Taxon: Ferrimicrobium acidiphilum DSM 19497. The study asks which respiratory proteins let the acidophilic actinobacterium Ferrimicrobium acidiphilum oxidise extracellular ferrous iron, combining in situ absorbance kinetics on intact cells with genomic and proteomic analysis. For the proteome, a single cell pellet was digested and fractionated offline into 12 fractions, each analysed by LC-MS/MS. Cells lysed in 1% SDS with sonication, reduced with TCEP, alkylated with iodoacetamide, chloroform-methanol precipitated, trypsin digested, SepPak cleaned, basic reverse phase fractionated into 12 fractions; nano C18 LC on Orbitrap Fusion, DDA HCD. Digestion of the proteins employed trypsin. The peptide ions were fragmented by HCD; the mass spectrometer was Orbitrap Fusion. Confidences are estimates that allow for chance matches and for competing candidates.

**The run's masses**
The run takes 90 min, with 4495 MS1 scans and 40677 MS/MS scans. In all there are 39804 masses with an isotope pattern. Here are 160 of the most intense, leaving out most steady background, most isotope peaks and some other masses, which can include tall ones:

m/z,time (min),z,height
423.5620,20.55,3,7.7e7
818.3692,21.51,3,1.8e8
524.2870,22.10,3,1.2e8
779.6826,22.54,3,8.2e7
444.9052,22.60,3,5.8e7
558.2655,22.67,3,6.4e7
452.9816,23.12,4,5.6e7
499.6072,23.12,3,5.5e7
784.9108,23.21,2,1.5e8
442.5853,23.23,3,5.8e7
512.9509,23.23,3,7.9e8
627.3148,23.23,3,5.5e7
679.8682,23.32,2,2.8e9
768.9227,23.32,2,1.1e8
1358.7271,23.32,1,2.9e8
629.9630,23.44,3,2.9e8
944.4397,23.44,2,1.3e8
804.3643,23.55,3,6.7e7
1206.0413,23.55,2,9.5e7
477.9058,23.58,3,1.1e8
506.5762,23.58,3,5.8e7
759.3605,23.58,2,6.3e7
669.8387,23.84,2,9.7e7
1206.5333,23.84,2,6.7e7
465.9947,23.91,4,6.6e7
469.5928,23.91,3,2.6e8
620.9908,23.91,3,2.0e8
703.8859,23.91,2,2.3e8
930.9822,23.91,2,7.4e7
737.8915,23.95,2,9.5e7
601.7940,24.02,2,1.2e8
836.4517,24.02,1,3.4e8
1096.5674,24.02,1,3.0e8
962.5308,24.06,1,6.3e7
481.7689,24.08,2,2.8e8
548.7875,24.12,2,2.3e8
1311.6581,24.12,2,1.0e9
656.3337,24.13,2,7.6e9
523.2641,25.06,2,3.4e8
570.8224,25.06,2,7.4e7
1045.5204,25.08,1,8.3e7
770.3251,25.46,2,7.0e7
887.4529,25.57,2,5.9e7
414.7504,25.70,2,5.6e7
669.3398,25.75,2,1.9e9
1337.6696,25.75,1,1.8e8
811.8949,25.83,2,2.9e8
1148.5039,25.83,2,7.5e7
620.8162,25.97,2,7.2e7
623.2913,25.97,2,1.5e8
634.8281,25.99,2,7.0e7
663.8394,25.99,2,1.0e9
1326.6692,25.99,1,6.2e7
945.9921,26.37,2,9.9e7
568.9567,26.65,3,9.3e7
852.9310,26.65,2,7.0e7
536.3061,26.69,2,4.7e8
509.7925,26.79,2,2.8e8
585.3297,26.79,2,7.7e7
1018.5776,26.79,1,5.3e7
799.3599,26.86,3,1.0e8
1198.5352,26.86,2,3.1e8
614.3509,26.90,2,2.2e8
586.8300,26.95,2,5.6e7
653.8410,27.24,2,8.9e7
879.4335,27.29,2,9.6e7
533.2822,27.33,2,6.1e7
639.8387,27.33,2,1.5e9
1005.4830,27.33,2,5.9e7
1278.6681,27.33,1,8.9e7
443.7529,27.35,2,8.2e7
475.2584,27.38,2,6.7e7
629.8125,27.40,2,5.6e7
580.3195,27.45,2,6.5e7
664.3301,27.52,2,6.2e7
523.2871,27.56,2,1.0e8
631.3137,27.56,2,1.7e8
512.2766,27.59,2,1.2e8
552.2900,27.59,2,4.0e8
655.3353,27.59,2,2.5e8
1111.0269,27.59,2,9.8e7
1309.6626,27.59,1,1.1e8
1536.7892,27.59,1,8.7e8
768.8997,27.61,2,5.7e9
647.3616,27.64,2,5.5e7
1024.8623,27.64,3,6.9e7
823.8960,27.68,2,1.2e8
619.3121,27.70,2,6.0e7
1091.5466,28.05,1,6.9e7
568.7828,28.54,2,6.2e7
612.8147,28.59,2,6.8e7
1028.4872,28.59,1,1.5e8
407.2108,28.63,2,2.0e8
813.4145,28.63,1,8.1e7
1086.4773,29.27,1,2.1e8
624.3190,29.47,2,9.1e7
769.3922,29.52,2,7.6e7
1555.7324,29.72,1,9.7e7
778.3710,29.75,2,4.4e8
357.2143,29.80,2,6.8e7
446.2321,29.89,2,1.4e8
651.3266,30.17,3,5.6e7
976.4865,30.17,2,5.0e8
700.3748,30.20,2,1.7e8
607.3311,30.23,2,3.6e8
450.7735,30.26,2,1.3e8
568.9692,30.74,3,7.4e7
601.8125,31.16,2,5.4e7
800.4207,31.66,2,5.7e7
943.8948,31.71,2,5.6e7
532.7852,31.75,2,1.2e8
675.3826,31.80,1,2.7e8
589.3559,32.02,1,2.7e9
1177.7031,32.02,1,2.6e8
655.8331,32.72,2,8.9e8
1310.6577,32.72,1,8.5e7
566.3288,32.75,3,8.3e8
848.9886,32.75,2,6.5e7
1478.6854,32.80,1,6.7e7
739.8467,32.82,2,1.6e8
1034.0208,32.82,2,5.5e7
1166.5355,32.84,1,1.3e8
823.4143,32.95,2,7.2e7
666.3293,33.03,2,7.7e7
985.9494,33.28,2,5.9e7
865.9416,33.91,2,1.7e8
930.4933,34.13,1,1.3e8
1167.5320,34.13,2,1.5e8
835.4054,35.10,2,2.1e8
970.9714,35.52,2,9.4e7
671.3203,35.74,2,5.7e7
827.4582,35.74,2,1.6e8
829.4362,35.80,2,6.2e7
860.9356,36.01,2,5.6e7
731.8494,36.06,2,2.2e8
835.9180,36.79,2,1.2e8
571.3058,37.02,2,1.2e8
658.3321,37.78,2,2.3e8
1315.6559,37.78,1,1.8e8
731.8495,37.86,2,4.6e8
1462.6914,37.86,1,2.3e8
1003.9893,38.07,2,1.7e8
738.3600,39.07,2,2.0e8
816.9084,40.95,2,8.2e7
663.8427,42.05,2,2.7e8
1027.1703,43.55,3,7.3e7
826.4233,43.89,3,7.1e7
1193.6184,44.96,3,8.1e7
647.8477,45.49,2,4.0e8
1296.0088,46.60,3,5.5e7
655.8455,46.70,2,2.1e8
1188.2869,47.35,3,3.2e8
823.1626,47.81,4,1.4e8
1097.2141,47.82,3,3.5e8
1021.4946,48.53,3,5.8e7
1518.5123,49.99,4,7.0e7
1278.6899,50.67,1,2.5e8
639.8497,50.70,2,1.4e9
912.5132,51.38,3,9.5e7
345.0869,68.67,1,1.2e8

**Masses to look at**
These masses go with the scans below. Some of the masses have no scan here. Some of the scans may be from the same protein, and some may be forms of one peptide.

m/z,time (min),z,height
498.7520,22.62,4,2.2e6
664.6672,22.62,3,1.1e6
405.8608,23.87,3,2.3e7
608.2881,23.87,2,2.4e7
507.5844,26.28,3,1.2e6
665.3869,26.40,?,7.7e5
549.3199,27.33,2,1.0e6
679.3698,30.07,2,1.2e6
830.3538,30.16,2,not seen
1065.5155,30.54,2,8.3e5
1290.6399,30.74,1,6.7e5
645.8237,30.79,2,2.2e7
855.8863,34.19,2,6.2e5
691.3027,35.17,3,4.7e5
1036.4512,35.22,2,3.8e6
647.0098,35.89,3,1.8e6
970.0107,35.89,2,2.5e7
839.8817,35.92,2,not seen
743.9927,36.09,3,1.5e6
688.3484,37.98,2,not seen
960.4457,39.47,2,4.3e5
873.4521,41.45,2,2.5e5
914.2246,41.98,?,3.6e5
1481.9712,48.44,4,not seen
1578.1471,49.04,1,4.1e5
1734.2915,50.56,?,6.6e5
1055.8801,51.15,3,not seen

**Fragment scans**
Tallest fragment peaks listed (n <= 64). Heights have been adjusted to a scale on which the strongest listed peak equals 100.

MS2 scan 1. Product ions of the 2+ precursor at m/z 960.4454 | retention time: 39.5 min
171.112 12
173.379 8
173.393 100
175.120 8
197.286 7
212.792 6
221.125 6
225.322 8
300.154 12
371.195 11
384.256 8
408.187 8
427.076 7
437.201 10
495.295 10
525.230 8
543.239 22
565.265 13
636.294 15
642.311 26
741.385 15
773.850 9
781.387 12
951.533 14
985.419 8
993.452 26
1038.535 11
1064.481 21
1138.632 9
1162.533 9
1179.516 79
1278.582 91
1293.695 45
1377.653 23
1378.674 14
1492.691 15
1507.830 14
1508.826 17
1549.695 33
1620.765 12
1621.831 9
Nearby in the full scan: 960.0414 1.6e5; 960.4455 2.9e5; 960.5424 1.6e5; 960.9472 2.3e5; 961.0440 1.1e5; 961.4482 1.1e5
ID: AVEAGDVVDADELAQMMR
Estimated probability: 0.99
Labelled peaks:
- y11, 1278.582
- y10, 1179.516
- y14, 1549.695
- b7, 642.311
- y8, 993.452
- y12, 1377.653
- b6, 543.239
- y9, 1064.481
- y13, 1492.691
- y5, 636.294
- b8, 741.385
- y4, 565.265
- y15, 1620.765
- b2, 171.112
- b3, 300.154
- b4, 371.195
- y3, 437.201
- b6-H2O, 525.230
- y1, 175.120
Another precursor seems to contribute: GIGALTIGVVTRPFGFEGK/2 at m/z 960.04, with y7 781.387, y9 1038.535, y12 1293.695, y14 1507.830

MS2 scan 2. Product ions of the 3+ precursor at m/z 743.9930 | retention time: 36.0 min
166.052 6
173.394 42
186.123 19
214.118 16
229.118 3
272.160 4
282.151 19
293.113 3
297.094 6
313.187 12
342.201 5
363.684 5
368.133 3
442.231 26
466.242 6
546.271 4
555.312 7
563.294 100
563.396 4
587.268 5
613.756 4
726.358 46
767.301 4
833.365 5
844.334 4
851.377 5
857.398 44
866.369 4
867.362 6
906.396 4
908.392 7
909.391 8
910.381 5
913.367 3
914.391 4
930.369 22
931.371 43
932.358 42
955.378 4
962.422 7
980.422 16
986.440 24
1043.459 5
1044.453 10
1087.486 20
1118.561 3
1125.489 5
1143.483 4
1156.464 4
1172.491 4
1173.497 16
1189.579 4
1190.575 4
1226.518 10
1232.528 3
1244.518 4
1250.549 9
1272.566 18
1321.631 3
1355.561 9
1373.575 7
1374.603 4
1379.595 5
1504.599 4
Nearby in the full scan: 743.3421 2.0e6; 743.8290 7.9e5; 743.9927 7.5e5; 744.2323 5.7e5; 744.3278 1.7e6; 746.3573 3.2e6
ID: SAIEGETYEYTEMYPGFSR
Estimated probability: 0.99
Labelled peaks:
- y5, 563.294
- y6, 726.358
- y7, 857.398
- y8, 986.440
- y9, 1087.486
- y5^2, 282.151
- b9, 980.422
- b11-H2O, 1226.518
- b12-H2O, 1355.561
- y10, 1250.549
- b12, 1373.575
- y4, 466.242
- y11, 1379.595
- b6, 587.268
- b8-H2O, 833.365
- b8, 851.377
- y6^2, 363.684
- b3, 272.160
- b10, 1143.483
- y5-NH3, 546.271
- int YE, 293.113

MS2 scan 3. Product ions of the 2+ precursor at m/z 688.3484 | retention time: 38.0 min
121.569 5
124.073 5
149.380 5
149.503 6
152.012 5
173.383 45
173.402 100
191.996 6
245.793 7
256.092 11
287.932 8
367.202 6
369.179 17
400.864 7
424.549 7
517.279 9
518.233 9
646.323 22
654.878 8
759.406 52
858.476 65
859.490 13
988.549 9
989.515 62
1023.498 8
ID: DGTLMVLEDNLR
Estimated probability: 0.90
Labelled peaks:
- y7, 858.476
- y8, 989.515
- y6, 759.406
- y5, 646.323
- b4-H2O, 369.179
- b3-H2O, 256.092
- y4, 517.279
- b5, 518.233

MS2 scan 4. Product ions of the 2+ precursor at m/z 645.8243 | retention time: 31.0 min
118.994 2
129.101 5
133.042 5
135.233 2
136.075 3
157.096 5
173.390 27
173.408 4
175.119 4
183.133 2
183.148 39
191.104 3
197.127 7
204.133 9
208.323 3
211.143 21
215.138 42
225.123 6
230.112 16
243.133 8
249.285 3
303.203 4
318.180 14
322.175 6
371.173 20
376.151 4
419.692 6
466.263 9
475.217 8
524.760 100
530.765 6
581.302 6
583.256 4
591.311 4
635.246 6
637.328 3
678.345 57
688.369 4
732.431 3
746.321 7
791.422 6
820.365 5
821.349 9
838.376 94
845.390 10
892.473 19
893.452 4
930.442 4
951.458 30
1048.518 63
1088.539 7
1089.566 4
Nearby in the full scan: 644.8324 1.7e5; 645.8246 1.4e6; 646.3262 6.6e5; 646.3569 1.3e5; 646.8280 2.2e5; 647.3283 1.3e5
ID: ELPIC[+57.0215]PDYVGK
Estimated probability: 0.99
Labelled peaks:
- y9^2, 524.760
- y7, 838.376
- y9, 1048.518
- y6, 678.345
- a2, 215.138
- int LP-CO, 183.148
- y8, 951.458
- int LP, 211.143
- int PIC[+57.0215], 371.173
- y2, 204.133
- y4, 466.263
- y7-NH3, 821.349
- b2, 243.133
- int PDYV, 475.217
- int PIC[+57.0215]PDY, 746.321
- b3-H2O, 322.175
- b2-H2O, 225.123
- y7^2, 419.692
- immonium C(cam), 133.042
- y7-H2O, 820.365
- y1-H2O, 129.101
- int VG, 157.096
- int PIC[+57.0215]PD, 583.256
- y3, 303.203
- int PDY, 376.151
- immonium Y, 136.075

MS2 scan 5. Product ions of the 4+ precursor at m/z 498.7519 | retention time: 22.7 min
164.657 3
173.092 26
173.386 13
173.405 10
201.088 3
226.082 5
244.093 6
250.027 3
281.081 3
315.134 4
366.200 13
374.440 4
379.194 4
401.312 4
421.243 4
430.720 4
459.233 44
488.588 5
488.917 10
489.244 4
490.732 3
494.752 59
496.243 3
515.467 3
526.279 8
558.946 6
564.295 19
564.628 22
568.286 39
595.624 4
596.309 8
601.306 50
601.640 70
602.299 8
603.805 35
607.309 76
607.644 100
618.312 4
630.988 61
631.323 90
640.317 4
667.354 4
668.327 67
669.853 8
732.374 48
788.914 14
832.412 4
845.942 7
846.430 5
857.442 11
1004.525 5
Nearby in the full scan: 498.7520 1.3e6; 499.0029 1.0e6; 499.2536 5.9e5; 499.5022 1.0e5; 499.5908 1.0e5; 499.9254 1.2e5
ID: TAENLKEAFAGESQANRR
Estimated probability: 0.99
Labelled peaks:
- y16^3 13C, 607.644
- y17^3 13C, 631.323
- y16^3, 607.309
- y12^2, 668.327
- y17^3, 630.988
- y9^2, 494.752
- y13^2, 732.374
- y8^2, 459.233
- y10^2, 568.286
- y11^2, 603.805
- b2, 173.092
- y15^3 13C, 564.628
- y15^3, 564.295
- y14^2, 788.914
- y6^2, 366.200
- b8, 857.442
- y14^3, 526.279
- y15^2, 845.942
- int EN, 244.093
- int EN-H2O, 226.082
- y13^3, 488.588
- y7^2, 430.720
- y10^3, 379.194
- int AEN, 315.134
- int AE, 201.088

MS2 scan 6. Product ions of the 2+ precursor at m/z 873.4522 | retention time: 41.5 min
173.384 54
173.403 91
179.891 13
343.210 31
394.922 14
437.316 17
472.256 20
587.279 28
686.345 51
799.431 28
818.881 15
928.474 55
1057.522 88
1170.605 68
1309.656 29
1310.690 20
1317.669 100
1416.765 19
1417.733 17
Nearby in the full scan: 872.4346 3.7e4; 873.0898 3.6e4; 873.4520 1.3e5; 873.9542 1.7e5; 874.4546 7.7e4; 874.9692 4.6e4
ID: ISEVFLEEIVDEPRA
Estimated probability: 0.99
Labelled peaks:
- y11, 1317.669
- y9, 1057.522
- y10, 1170.605
- y8, 928.474
- y6, 686.345
- y3, 343.210
- y5, 587.279
- y7, 799.431
- y4, 472.256

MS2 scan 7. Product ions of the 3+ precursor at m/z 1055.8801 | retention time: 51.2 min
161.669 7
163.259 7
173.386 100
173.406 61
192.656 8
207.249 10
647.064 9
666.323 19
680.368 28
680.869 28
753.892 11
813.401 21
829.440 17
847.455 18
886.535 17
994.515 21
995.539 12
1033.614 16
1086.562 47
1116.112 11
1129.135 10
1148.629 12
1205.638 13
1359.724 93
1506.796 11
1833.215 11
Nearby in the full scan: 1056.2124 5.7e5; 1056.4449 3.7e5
ID: VLFTGDTLFPGGPGATQFPGGDFPTIISSLR
Estimated probability: 0.90
Labelled peaks:
- y13, 1359.724
- y22^2, 1086.562
- y13^2 13C, 680.869
- y13^2, 680.368
- b9, 994.515
- b8, 847.455
- b8-H2O, 829.440
- y8, 886.535
- y9, 1033.614
- b12, 1205.638
- y10, 1148.629
- y14, 1506.796
- y14^2, 753.892

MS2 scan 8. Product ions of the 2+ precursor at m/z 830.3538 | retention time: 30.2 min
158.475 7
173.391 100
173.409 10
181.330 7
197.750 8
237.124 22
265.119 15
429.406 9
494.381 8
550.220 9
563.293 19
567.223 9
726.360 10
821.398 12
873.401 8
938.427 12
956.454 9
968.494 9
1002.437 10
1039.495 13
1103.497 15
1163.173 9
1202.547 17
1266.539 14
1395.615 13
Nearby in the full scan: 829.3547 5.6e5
ID: TYEYTEM[+15.9949]YPGFSR
Estimated probability: 0.99
Labelled peaks:
- a2, 237.124
- y5, 563.293
- y10-CH4SO, 1202.547
- y9, 1103.497
- b2, 265.119
- y10, 1266.539
- y11, 1395.615
- y6, 726.360
- y8, 1002.437
- y7, 873.401

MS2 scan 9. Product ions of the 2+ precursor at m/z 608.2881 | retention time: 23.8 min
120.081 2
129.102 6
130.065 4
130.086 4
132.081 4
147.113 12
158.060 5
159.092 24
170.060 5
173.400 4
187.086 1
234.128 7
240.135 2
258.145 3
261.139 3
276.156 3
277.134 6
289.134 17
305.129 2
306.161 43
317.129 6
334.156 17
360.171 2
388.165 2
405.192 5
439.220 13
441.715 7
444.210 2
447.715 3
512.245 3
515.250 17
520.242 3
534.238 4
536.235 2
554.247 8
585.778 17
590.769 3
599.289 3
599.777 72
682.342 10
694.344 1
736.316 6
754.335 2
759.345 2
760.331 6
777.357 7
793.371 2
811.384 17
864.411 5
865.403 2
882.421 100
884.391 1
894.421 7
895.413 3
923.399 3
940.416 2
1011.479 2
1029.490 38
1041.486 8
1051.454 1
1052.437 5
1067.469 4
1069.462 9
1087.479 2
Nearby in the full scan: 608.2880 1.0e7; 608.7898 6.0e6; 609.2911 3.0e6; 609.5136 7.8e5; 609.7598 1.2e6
ID: WFAEKDYQ[+0.9840]K
Estimated probability: 0.99
Labelled peaks:
- y7, 882.421
- prec-NH3^2, 599.777
- a2, 306.161
- y8, 1029.490
- immonium W, 159.092
- y8^2, 515.250
- b2, 334.156
- y6, 811.384
- y3, 439.220
- y1, 147.113
- y5, 682.342
- b8, 1069.462
- y4, 554.247
- b6, 777.357
- y7^2, 441.715
- y1-H2O, 129.102
- b6-NH3, 760.331
- b8-NH3, 1052.437
- y7-H2O, 864.411
- b3, 405.192
- y1-NH3, 130.086
- b4, 534.238
- prec-H2O^2, 599.289
- b7-NH3, 923.399
- y2-H2O, 258.145
- y2, 276.156
- b7, 940.416
- y6-H2O, 793.371
- immonium F, 120.081
- y4-H2O, 536.235
- y7-NH3, 865.403
- b6-H2O, 759.345
- int AEKD, 444.210
- y8-H2O, 1011.479
- b8-H2O, 1051.454

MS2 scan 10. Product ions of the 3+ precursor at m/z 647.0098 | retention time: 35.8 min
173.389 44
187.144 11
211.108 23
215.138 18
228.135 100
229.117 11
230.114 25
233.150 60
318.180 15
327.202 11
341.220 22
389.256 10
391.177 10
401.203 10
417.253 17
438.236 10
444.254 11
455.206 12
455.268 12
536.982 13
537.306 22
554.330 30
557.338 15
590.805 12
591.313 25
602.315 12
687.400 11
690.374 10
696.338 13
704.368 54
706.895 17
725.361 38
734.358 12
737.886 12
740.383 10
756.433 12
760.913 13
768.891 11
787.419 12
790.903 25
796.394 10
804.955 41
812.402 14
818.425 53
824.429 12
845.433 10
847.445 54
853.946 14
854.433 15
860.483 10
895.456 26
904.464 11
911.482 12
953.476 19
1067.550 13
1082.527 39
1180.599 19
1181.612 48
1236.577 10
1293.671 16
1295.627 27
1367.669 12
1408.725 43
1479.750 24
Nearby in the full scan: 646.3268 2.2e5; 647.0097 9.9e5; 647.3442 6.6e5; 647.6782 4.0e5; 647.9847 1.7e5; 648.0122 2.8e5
ID: VQLNVEEVRNPELDATL
Estimated probability: 0.99
Labelled peaks:
- b2, 228.135
- y2, 233.150
- y15-H2O^2, 847.445
- b12^2, 704.368
- b14^2, 818.425
- b10, 1181.612
- b5, 554.330
- b16-H2O^2, 895.456
- y14-H2O^2, 790.903
- b10^2, 591.313
- b2-NH3, 211.108
- b3, 341.220
- b5-NH3, 537.306
- y2-H2O, 215.138
- y8-H2O, 854.433
- b7, 812.402
- b15^2, 853.946
- b13^2, 760.913
- b4, 455.268
- y13-NH3^2, 734.358
- b8, 911.482
- y12-H2O, 1367.669
- int VE, 229.117
- b16^2, 904.464
- int LNV, 327.202
- y7-H2O, 740.383
- b15-NH3^2, 845.433
- y4-H2O, 401.203
- b4-NH3, 438.236

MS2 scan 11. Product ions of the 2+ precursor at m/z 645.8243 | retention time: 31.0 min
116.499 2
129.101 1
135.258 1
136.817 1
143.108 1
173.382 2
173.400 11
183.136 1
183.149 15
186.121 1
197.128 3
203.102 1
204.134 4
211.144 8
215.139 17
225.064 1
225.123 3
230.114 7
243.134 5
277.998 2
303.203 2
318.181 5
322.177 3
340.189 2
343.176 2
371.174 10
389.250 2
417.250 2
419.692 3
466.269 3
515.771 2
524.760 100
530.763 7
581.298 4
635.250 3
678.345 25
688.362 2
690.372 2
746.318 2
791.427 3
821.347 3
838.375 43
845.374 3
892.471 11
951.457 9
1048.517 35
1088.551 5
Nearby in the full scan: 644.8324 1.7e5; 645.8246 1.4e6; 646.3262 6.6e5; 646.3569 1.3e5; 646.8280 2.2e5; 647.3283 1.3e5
Same precursor as scan 4 and at about the same time. Recurring here: scan 4's y3, y4, y6, y7, y7^2, y8, y9 and y9^2.
ID: ELPIC[+57.0215]PDYVGK
Estimated probability: 0.99
Labelled peaks:
- y9^2, 524.760
- y7, 838.375
- y9, 1048.517
- y6, 678.345
- a2, 215.139
- int LP-CO, 183.149
- int PIC[+57.0215], 371.174
- y8, 951.457
- int LP, 211.144
- b2, 243.134
- y5, 581.298
- y2, 204.134
- y7^2, 419.692
- b3-H2O, 322.177
- y7-NH3, 821.347
- y4, 466.269
- b2-H2O, 225.123
- y3, 303.203
- int PIC[+57.0215]PDY, 746.318
- b3, 340.189
- y1-H2O, 129.101

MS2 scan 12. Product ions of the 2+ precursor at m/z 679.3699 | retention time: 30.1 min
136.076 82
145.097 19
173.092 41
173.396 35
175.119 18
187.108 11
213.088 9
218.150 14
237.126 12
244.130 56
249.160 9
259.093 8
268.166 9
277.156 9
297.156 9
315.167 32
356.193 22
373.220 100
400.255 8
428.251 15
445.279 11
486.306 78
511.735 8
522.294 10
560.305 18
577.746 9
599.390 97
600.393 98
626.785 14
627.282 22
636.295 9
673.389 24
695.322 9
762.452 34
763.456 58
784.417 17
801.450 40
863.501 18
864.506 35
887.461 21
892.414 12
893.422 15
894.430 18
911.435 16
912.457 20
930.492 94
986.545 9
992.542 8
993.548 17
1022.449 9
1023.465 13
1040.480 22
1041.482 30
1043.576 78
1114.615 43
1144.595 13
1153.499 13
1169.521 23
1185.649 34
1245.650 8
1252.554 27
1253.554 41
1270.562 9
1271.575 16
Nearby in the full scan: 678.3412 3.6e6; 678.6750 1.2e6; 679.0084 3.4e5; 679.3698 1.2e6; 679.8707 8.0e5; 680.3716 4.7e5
ID: TAAALEQLDQVAK
Estimated probability: 0.99
Labelled peaks:
- y8, 930.492
- y9, 1043.576
- b3, 244.130
- y10, 1114.615
- b2, 173.092
- y7, 801.450
- y11, 1185.649
- b4, 315.167
- y6, 673.389
- a2, 145.097
- y5, 560.305
- y7-NH3, 784.417
- b5, 428.251
- y2, 218.150
- y4, 445.279
- y9^2, 522.294
- b4-H2O, 297.156
- a5, 400.255

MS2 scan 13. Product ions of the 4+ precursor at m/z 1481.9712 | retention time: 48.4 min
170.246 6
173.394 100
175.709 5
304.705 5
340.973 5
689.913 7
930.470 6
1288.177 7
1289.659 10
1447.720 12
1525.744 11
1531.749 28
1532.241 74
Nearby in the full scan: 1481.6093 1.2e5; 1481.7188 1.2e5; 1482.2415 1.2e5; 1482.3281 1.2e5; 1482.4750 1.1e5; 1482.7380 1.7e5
ID: no reliable match

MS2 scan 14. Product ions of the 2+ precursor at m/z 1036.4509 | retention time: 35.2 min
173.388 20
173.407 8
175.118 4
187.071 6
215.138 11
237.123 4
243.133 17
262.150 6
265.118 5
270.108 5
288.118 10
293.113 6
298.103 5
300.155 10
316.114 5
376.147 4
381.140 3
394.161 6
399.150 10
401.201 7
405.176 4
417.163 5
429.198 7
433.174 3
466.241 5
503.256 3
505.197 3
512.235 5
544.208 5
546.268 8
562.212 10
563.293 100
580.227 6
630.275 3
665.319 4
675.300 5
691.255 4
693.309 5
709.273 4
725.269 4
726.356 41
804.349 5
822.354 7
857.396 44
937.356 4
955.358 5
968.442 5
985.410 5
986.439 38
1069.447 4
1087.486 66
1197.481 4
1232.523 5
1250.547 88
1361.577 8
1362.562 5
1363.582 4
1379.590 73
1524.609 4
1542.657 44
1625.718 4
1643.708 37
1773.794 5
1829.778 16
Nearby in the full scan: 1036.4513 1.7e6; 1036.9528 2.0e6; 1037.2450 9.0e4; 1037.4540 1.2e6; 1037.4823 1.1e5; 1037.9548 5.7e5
Against scan 2, the neutral mass is about 158.07 Da lighter. The peaks in common include scan 2's y4, y5, y6, y7, y8, y9, y10 and y11. Moved by the same mass: that scan's b6 to 429.198 (b4 here), b8 to 693.309 (b6 here), b9 to 822.354 (b7 here), b10 to 985.410 (b8 here).
ID: IEGETYEYTEMYPGFSR
Estimated probability: 0.99
Labelled peaks:
- y5, 563.293
- y10, 1250.547
- y11, 1379.590
- y9, 1087.486
- y12, 1542.657
- y7, 857.396
- y6, 726.356
- y8, 986.439
- y13, 1643.708
- b2, 243.133
- y15, 1829.778
- a2, 215.138
- b3, 300.155
- int GET, 288.118
- y11-H2O, 1361.577
- y5-NH3, 546.268
- b4, 429.198
- b7, 822.354
- a4, 401.201
- y2, 262.150
- int ETY, 394.161
- int YE, 293.113
- int EG, 187.071
- int EGE-H2O, 298.103
- b7-H2O, 804.349
- b8, 985.410
- b5-H2O, 512.235
- y4, 466.241
- int TY, 265.118
- b6-H2O, 675.300
- int EGE, 316.114
- int EGET, 417.163
- b6, 693.309
- int GET-H2O, 270.108
- y11-NH3, 1362.562
- int TY-CO, 237.123
- y1, 175.118
- int ETY-H2O, 376.147
- b10-H2O, 1197.481

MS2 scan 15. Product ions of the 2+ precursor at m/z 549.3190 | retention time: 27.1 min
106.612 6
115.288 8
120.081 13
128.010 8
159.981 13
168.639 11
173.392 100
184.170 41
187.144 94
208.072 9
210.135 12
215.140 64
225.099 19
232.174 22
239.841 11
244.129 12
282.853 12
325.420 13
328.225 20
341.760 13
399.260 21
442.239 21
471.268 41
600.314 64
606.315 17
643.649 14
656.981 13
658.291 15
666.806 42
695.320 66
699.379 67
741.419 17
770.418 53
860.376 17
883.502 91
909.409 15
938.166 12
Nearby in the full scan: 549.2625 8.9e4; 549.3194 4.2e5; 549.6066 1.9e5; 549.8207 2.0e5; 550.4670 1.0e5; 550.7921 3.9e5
ID: TILAVQ[+0.9840]GPAAR
Estimated probability: 0.99
Labelled peaks:
- a2, 187.144
- y9, 883.502
- y7, 699.379
- y6, 600.314
- b2, 215.140
- y8, 770.418
- y5, 471.268
- b4, 399.260
- b3, 328.225

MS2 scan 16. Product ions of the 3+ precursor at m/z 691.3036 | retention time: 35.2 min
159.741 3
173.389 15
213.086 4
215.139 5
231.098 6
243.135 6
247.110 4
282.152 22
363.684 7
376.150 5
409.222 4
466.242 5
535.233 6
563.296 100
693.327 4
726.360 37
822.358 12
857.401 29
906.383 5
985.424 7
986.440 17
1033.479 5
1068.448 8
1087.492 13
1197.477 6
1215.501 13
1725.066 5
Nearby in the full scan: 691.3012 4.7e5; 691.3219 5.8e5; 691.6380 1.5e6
The same neutral mass as scan 14, at another charge and at about the same time. Shared peaks include that scan's b7, b8, y4, y5, y6, y7, y8 and y9.
ID: IEGETYEYTEMYPGFSR
Estimated probability: 0.99
Labelled peaks:
- y5, 563.296
- y6, 726.360
- y7, 857.401
- y5^2, 282.152
- y8, 986.440
- y9, 1087.492
- b10, 1215.501
- b7, 822.358
- b9-H2O, 1068.448
- b8, 985.424
- y6^2, 363.684
- int ET, 231.098
- b2, 243.135
- y4, 466.242
- y15-H2O^2, 906.383
- a2, 215.139
- int ET-H2O, 213.086
- y3, 409.222

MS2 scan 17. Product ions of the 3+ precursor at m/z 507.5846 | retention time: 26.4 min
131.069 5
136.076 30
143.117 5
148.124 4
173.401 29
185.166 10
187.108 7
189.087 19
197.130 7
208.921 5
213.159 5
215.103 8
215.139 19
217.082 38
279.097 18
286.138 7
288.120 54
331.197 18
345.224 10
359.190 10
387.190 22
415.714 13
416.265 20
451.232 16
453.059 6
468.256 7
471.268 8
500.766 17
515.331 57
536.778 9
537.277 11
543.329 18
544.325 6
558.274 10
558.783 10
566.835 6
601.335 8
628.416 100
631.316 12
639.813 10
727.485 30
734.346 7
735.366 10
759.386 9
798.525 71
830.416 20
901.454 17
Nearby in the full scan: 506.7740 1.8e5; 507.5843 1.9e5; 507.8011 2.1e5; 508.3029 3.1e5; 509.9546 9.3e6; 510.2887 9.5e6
ID: ELYDVAAQYHPSK
Estimated probability: 0.99
Labelled peaks:
- immonium Y, 136.076
- y7, 830.416
- a2, 215.139
- y3, 331.197
- y9^2, 500.766
- y8, 901.454
- y8^2, 451.232
- y7^2, 415.714
- y5, 631.316
- y10^2, 558.274
- y11^2, 639.813
- y6, 759.386
- y4, 468.256
- int DVA, 286.138

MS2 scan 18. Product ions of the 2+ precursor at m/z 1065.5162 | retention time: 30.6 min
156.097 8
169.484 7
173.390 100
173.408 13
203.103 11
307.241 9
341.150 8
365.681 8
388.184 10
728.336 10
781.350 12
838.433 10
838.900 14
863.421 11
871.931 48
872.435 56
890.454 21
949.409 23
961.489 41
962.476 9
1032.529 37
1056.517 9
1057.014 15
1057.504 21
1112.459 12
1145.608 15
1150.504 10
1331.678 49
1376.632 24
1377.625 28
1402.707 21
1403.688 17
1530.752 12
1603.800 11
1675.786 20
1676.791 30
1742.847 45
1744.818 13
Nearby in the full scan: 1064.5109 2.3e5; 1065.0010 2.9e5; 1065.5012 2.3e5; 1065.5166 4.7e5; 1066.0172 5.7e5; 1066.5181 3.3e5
ID: TGTQPDQAGELAAGC[+57.0215]QSLGLR
Estimated probability: 0.90
Labelled peaks:
- y8-H2O, 872.435
- y13, 1331.678
- y17^2, 871.931
- y17, 1742.847
- y9, 961.489
- y10, 1032.529
- y8, 890.454
- y14, 1402.707
- y11, 1145.608
- prec-NH3^2, 1057.014
- b8-H2O, 781.350
- y17-NH3^2, 863.421
- b4, 388.184
- prec-H2O^2, 1056.517

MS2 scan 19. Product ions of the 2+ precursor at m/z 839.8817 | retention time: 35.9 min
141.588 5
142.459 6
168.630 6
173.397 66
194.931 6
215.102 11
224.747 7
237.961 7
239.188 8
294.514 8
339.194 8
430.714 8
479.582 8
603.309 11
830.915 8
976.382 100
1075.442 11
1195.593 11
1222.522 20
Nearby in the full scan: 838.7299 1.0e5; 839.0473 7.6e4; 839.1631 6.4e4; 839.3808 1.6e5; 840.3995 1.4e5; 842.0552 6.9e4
ID: DVLQFVPC[+57.0215]ADDDAGR isolated at M+1
Estimated probability: 0.90
Labelled peaks:
- y9, 976.382
- y11, 1222.522
- y10, 1075.442
- b5, 603.309
- b2, 215.102

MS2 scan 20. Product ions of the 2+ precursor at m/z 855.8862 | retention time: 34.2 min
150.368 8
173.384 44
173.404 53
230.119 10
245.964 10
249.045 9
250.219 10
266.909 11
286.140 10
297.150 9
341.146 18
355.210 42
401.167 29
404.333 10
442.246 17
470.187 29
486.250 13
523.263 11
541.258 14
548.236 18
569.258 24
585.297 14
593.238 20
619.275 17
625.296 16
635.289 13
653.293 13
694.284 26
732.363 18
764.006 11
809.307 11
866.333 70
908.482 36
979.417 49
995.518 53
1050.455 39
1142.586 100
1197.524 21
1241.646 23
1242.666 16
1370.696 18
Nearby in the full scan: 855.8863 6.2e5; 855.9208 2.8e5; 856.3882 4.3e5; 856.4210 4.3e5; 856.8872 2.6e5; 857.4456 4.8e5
ID: IDGDLFAIGDTC[+47.9847]SHAK
Estimated probability: 0.90
Labelled peaks:
- y8, 866.333
- y9, 979.417
- y3, 355.210
- y10, 1050.455
- b4, 401.167
- y6, 694.284
- y11, 1197.524
- y5, 593.238
- b7, 732.363
- y4, 442.246
- y7, 809.307
- b3, 286.140

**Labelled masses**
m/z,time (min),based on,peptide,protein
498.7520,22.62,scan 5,TAENLKEAFAGESQANRR,rbr1
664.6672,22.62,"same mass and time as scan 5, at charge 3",TAENLKEAFAGESQANRR,rbr1
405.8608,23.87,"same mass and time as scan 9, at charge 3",WFAEKDYQ[+0.9840]K,rpsC
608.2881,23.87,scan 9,WFAEKDYQ[+0.9840]K,rpsC
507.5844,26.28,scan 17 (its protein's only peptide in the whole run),ELYDVAAQYHPSK,rocA1 (rests on one peptide)
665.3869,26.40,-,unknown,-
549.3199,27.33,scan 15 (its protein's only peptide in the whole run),TILAVQ[+0.9840]GPAAR,gcvT (rests on one peptide)
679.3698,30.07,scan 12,TAAALEQLDQVAK,hrcA
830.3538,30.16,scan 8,TYEYTEM[+15.9949]YPGFSR,rbr1
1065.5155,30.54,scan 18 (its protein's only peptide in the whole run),TGTQPDQAGELAAGC[+57.0215]QSLGLR,dthadh (rests on one peptide)
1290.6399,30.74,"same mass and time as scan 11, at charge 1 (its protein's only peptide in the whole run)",ELPIC[+57.0215]PDYVGK,pyrR (rests on one peptide)
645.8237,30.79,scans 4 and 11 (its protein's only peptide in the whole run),ELPIC[+57.0215]PDYVGK,pyrR (rests on one peptide)
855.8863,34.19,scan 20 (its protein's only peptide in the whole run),IDGDLFAIGDTC[+47.9847]SHAK,hcaC (rests on one peptide)
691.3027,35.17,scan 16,IEGETYEYTEMYPGFSR,rbr1
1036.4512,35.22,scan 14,IEGETYEYTEMYPGFSR,rbr1
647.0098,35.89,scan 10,VQLNVEEVRNPELDATL,rpsC
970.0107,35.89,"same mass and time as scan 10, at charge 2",VQLNVEEVRNPELDATL,rpsC
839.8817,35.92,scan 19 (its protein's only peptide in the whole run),DVLQFVPC[+57.0215]ADDDAGR isolated at M+1,rocA1 (rests on one peptide)
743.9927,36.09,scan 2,SAIEGETYEYTEMYPGFSR,rbr1
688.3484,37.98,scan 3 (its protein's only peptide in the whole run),DGTLMVLEDNLR,Circularly permuted ATP-grasp type 2 domain-containing protein (A0A0D8FZ02) (rests on one peptide)
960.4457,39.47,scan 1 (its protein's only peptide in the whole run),AVEAGDVVDADELAQMMR,relB (rests on one peptide)
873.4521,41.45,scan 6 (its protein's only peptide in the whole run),ISEVFLEEIVDEPRA,puuP2 (rests on one peptide)
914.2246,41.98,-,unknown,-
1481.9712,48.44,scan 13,unknown,-
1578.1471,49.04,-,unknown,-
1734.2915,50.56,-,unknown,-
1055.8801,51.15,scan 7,VLFTGDTLFPGGPGATQFPGGDFPTIISSLR,Putative metallo-hydrolase (A0A0D8FY33)

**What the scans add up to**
- Scans 2, 5, 8, 14 and 16: 4 peptides of Rubrerythrin-1 (rbr1, A0A0D8FWX3). These scans cover residues 9-26 and 85-103 of its 139 residues.
- Scans 9 and 10: 2 peptides of Small ribosomal subunit protein uS3 (rpsC, A0A0D8FWT4). These scans cover residues 22-30 and 99-115 of its 294 residues.
- Scans 17 and 19: 2 peptides of L-glutamate gamma-semialdehyde dehydrogenase (rocA1, A0A0D8FXG3). These scans cover residues 207-219 and 692-706 of its 1148 residues.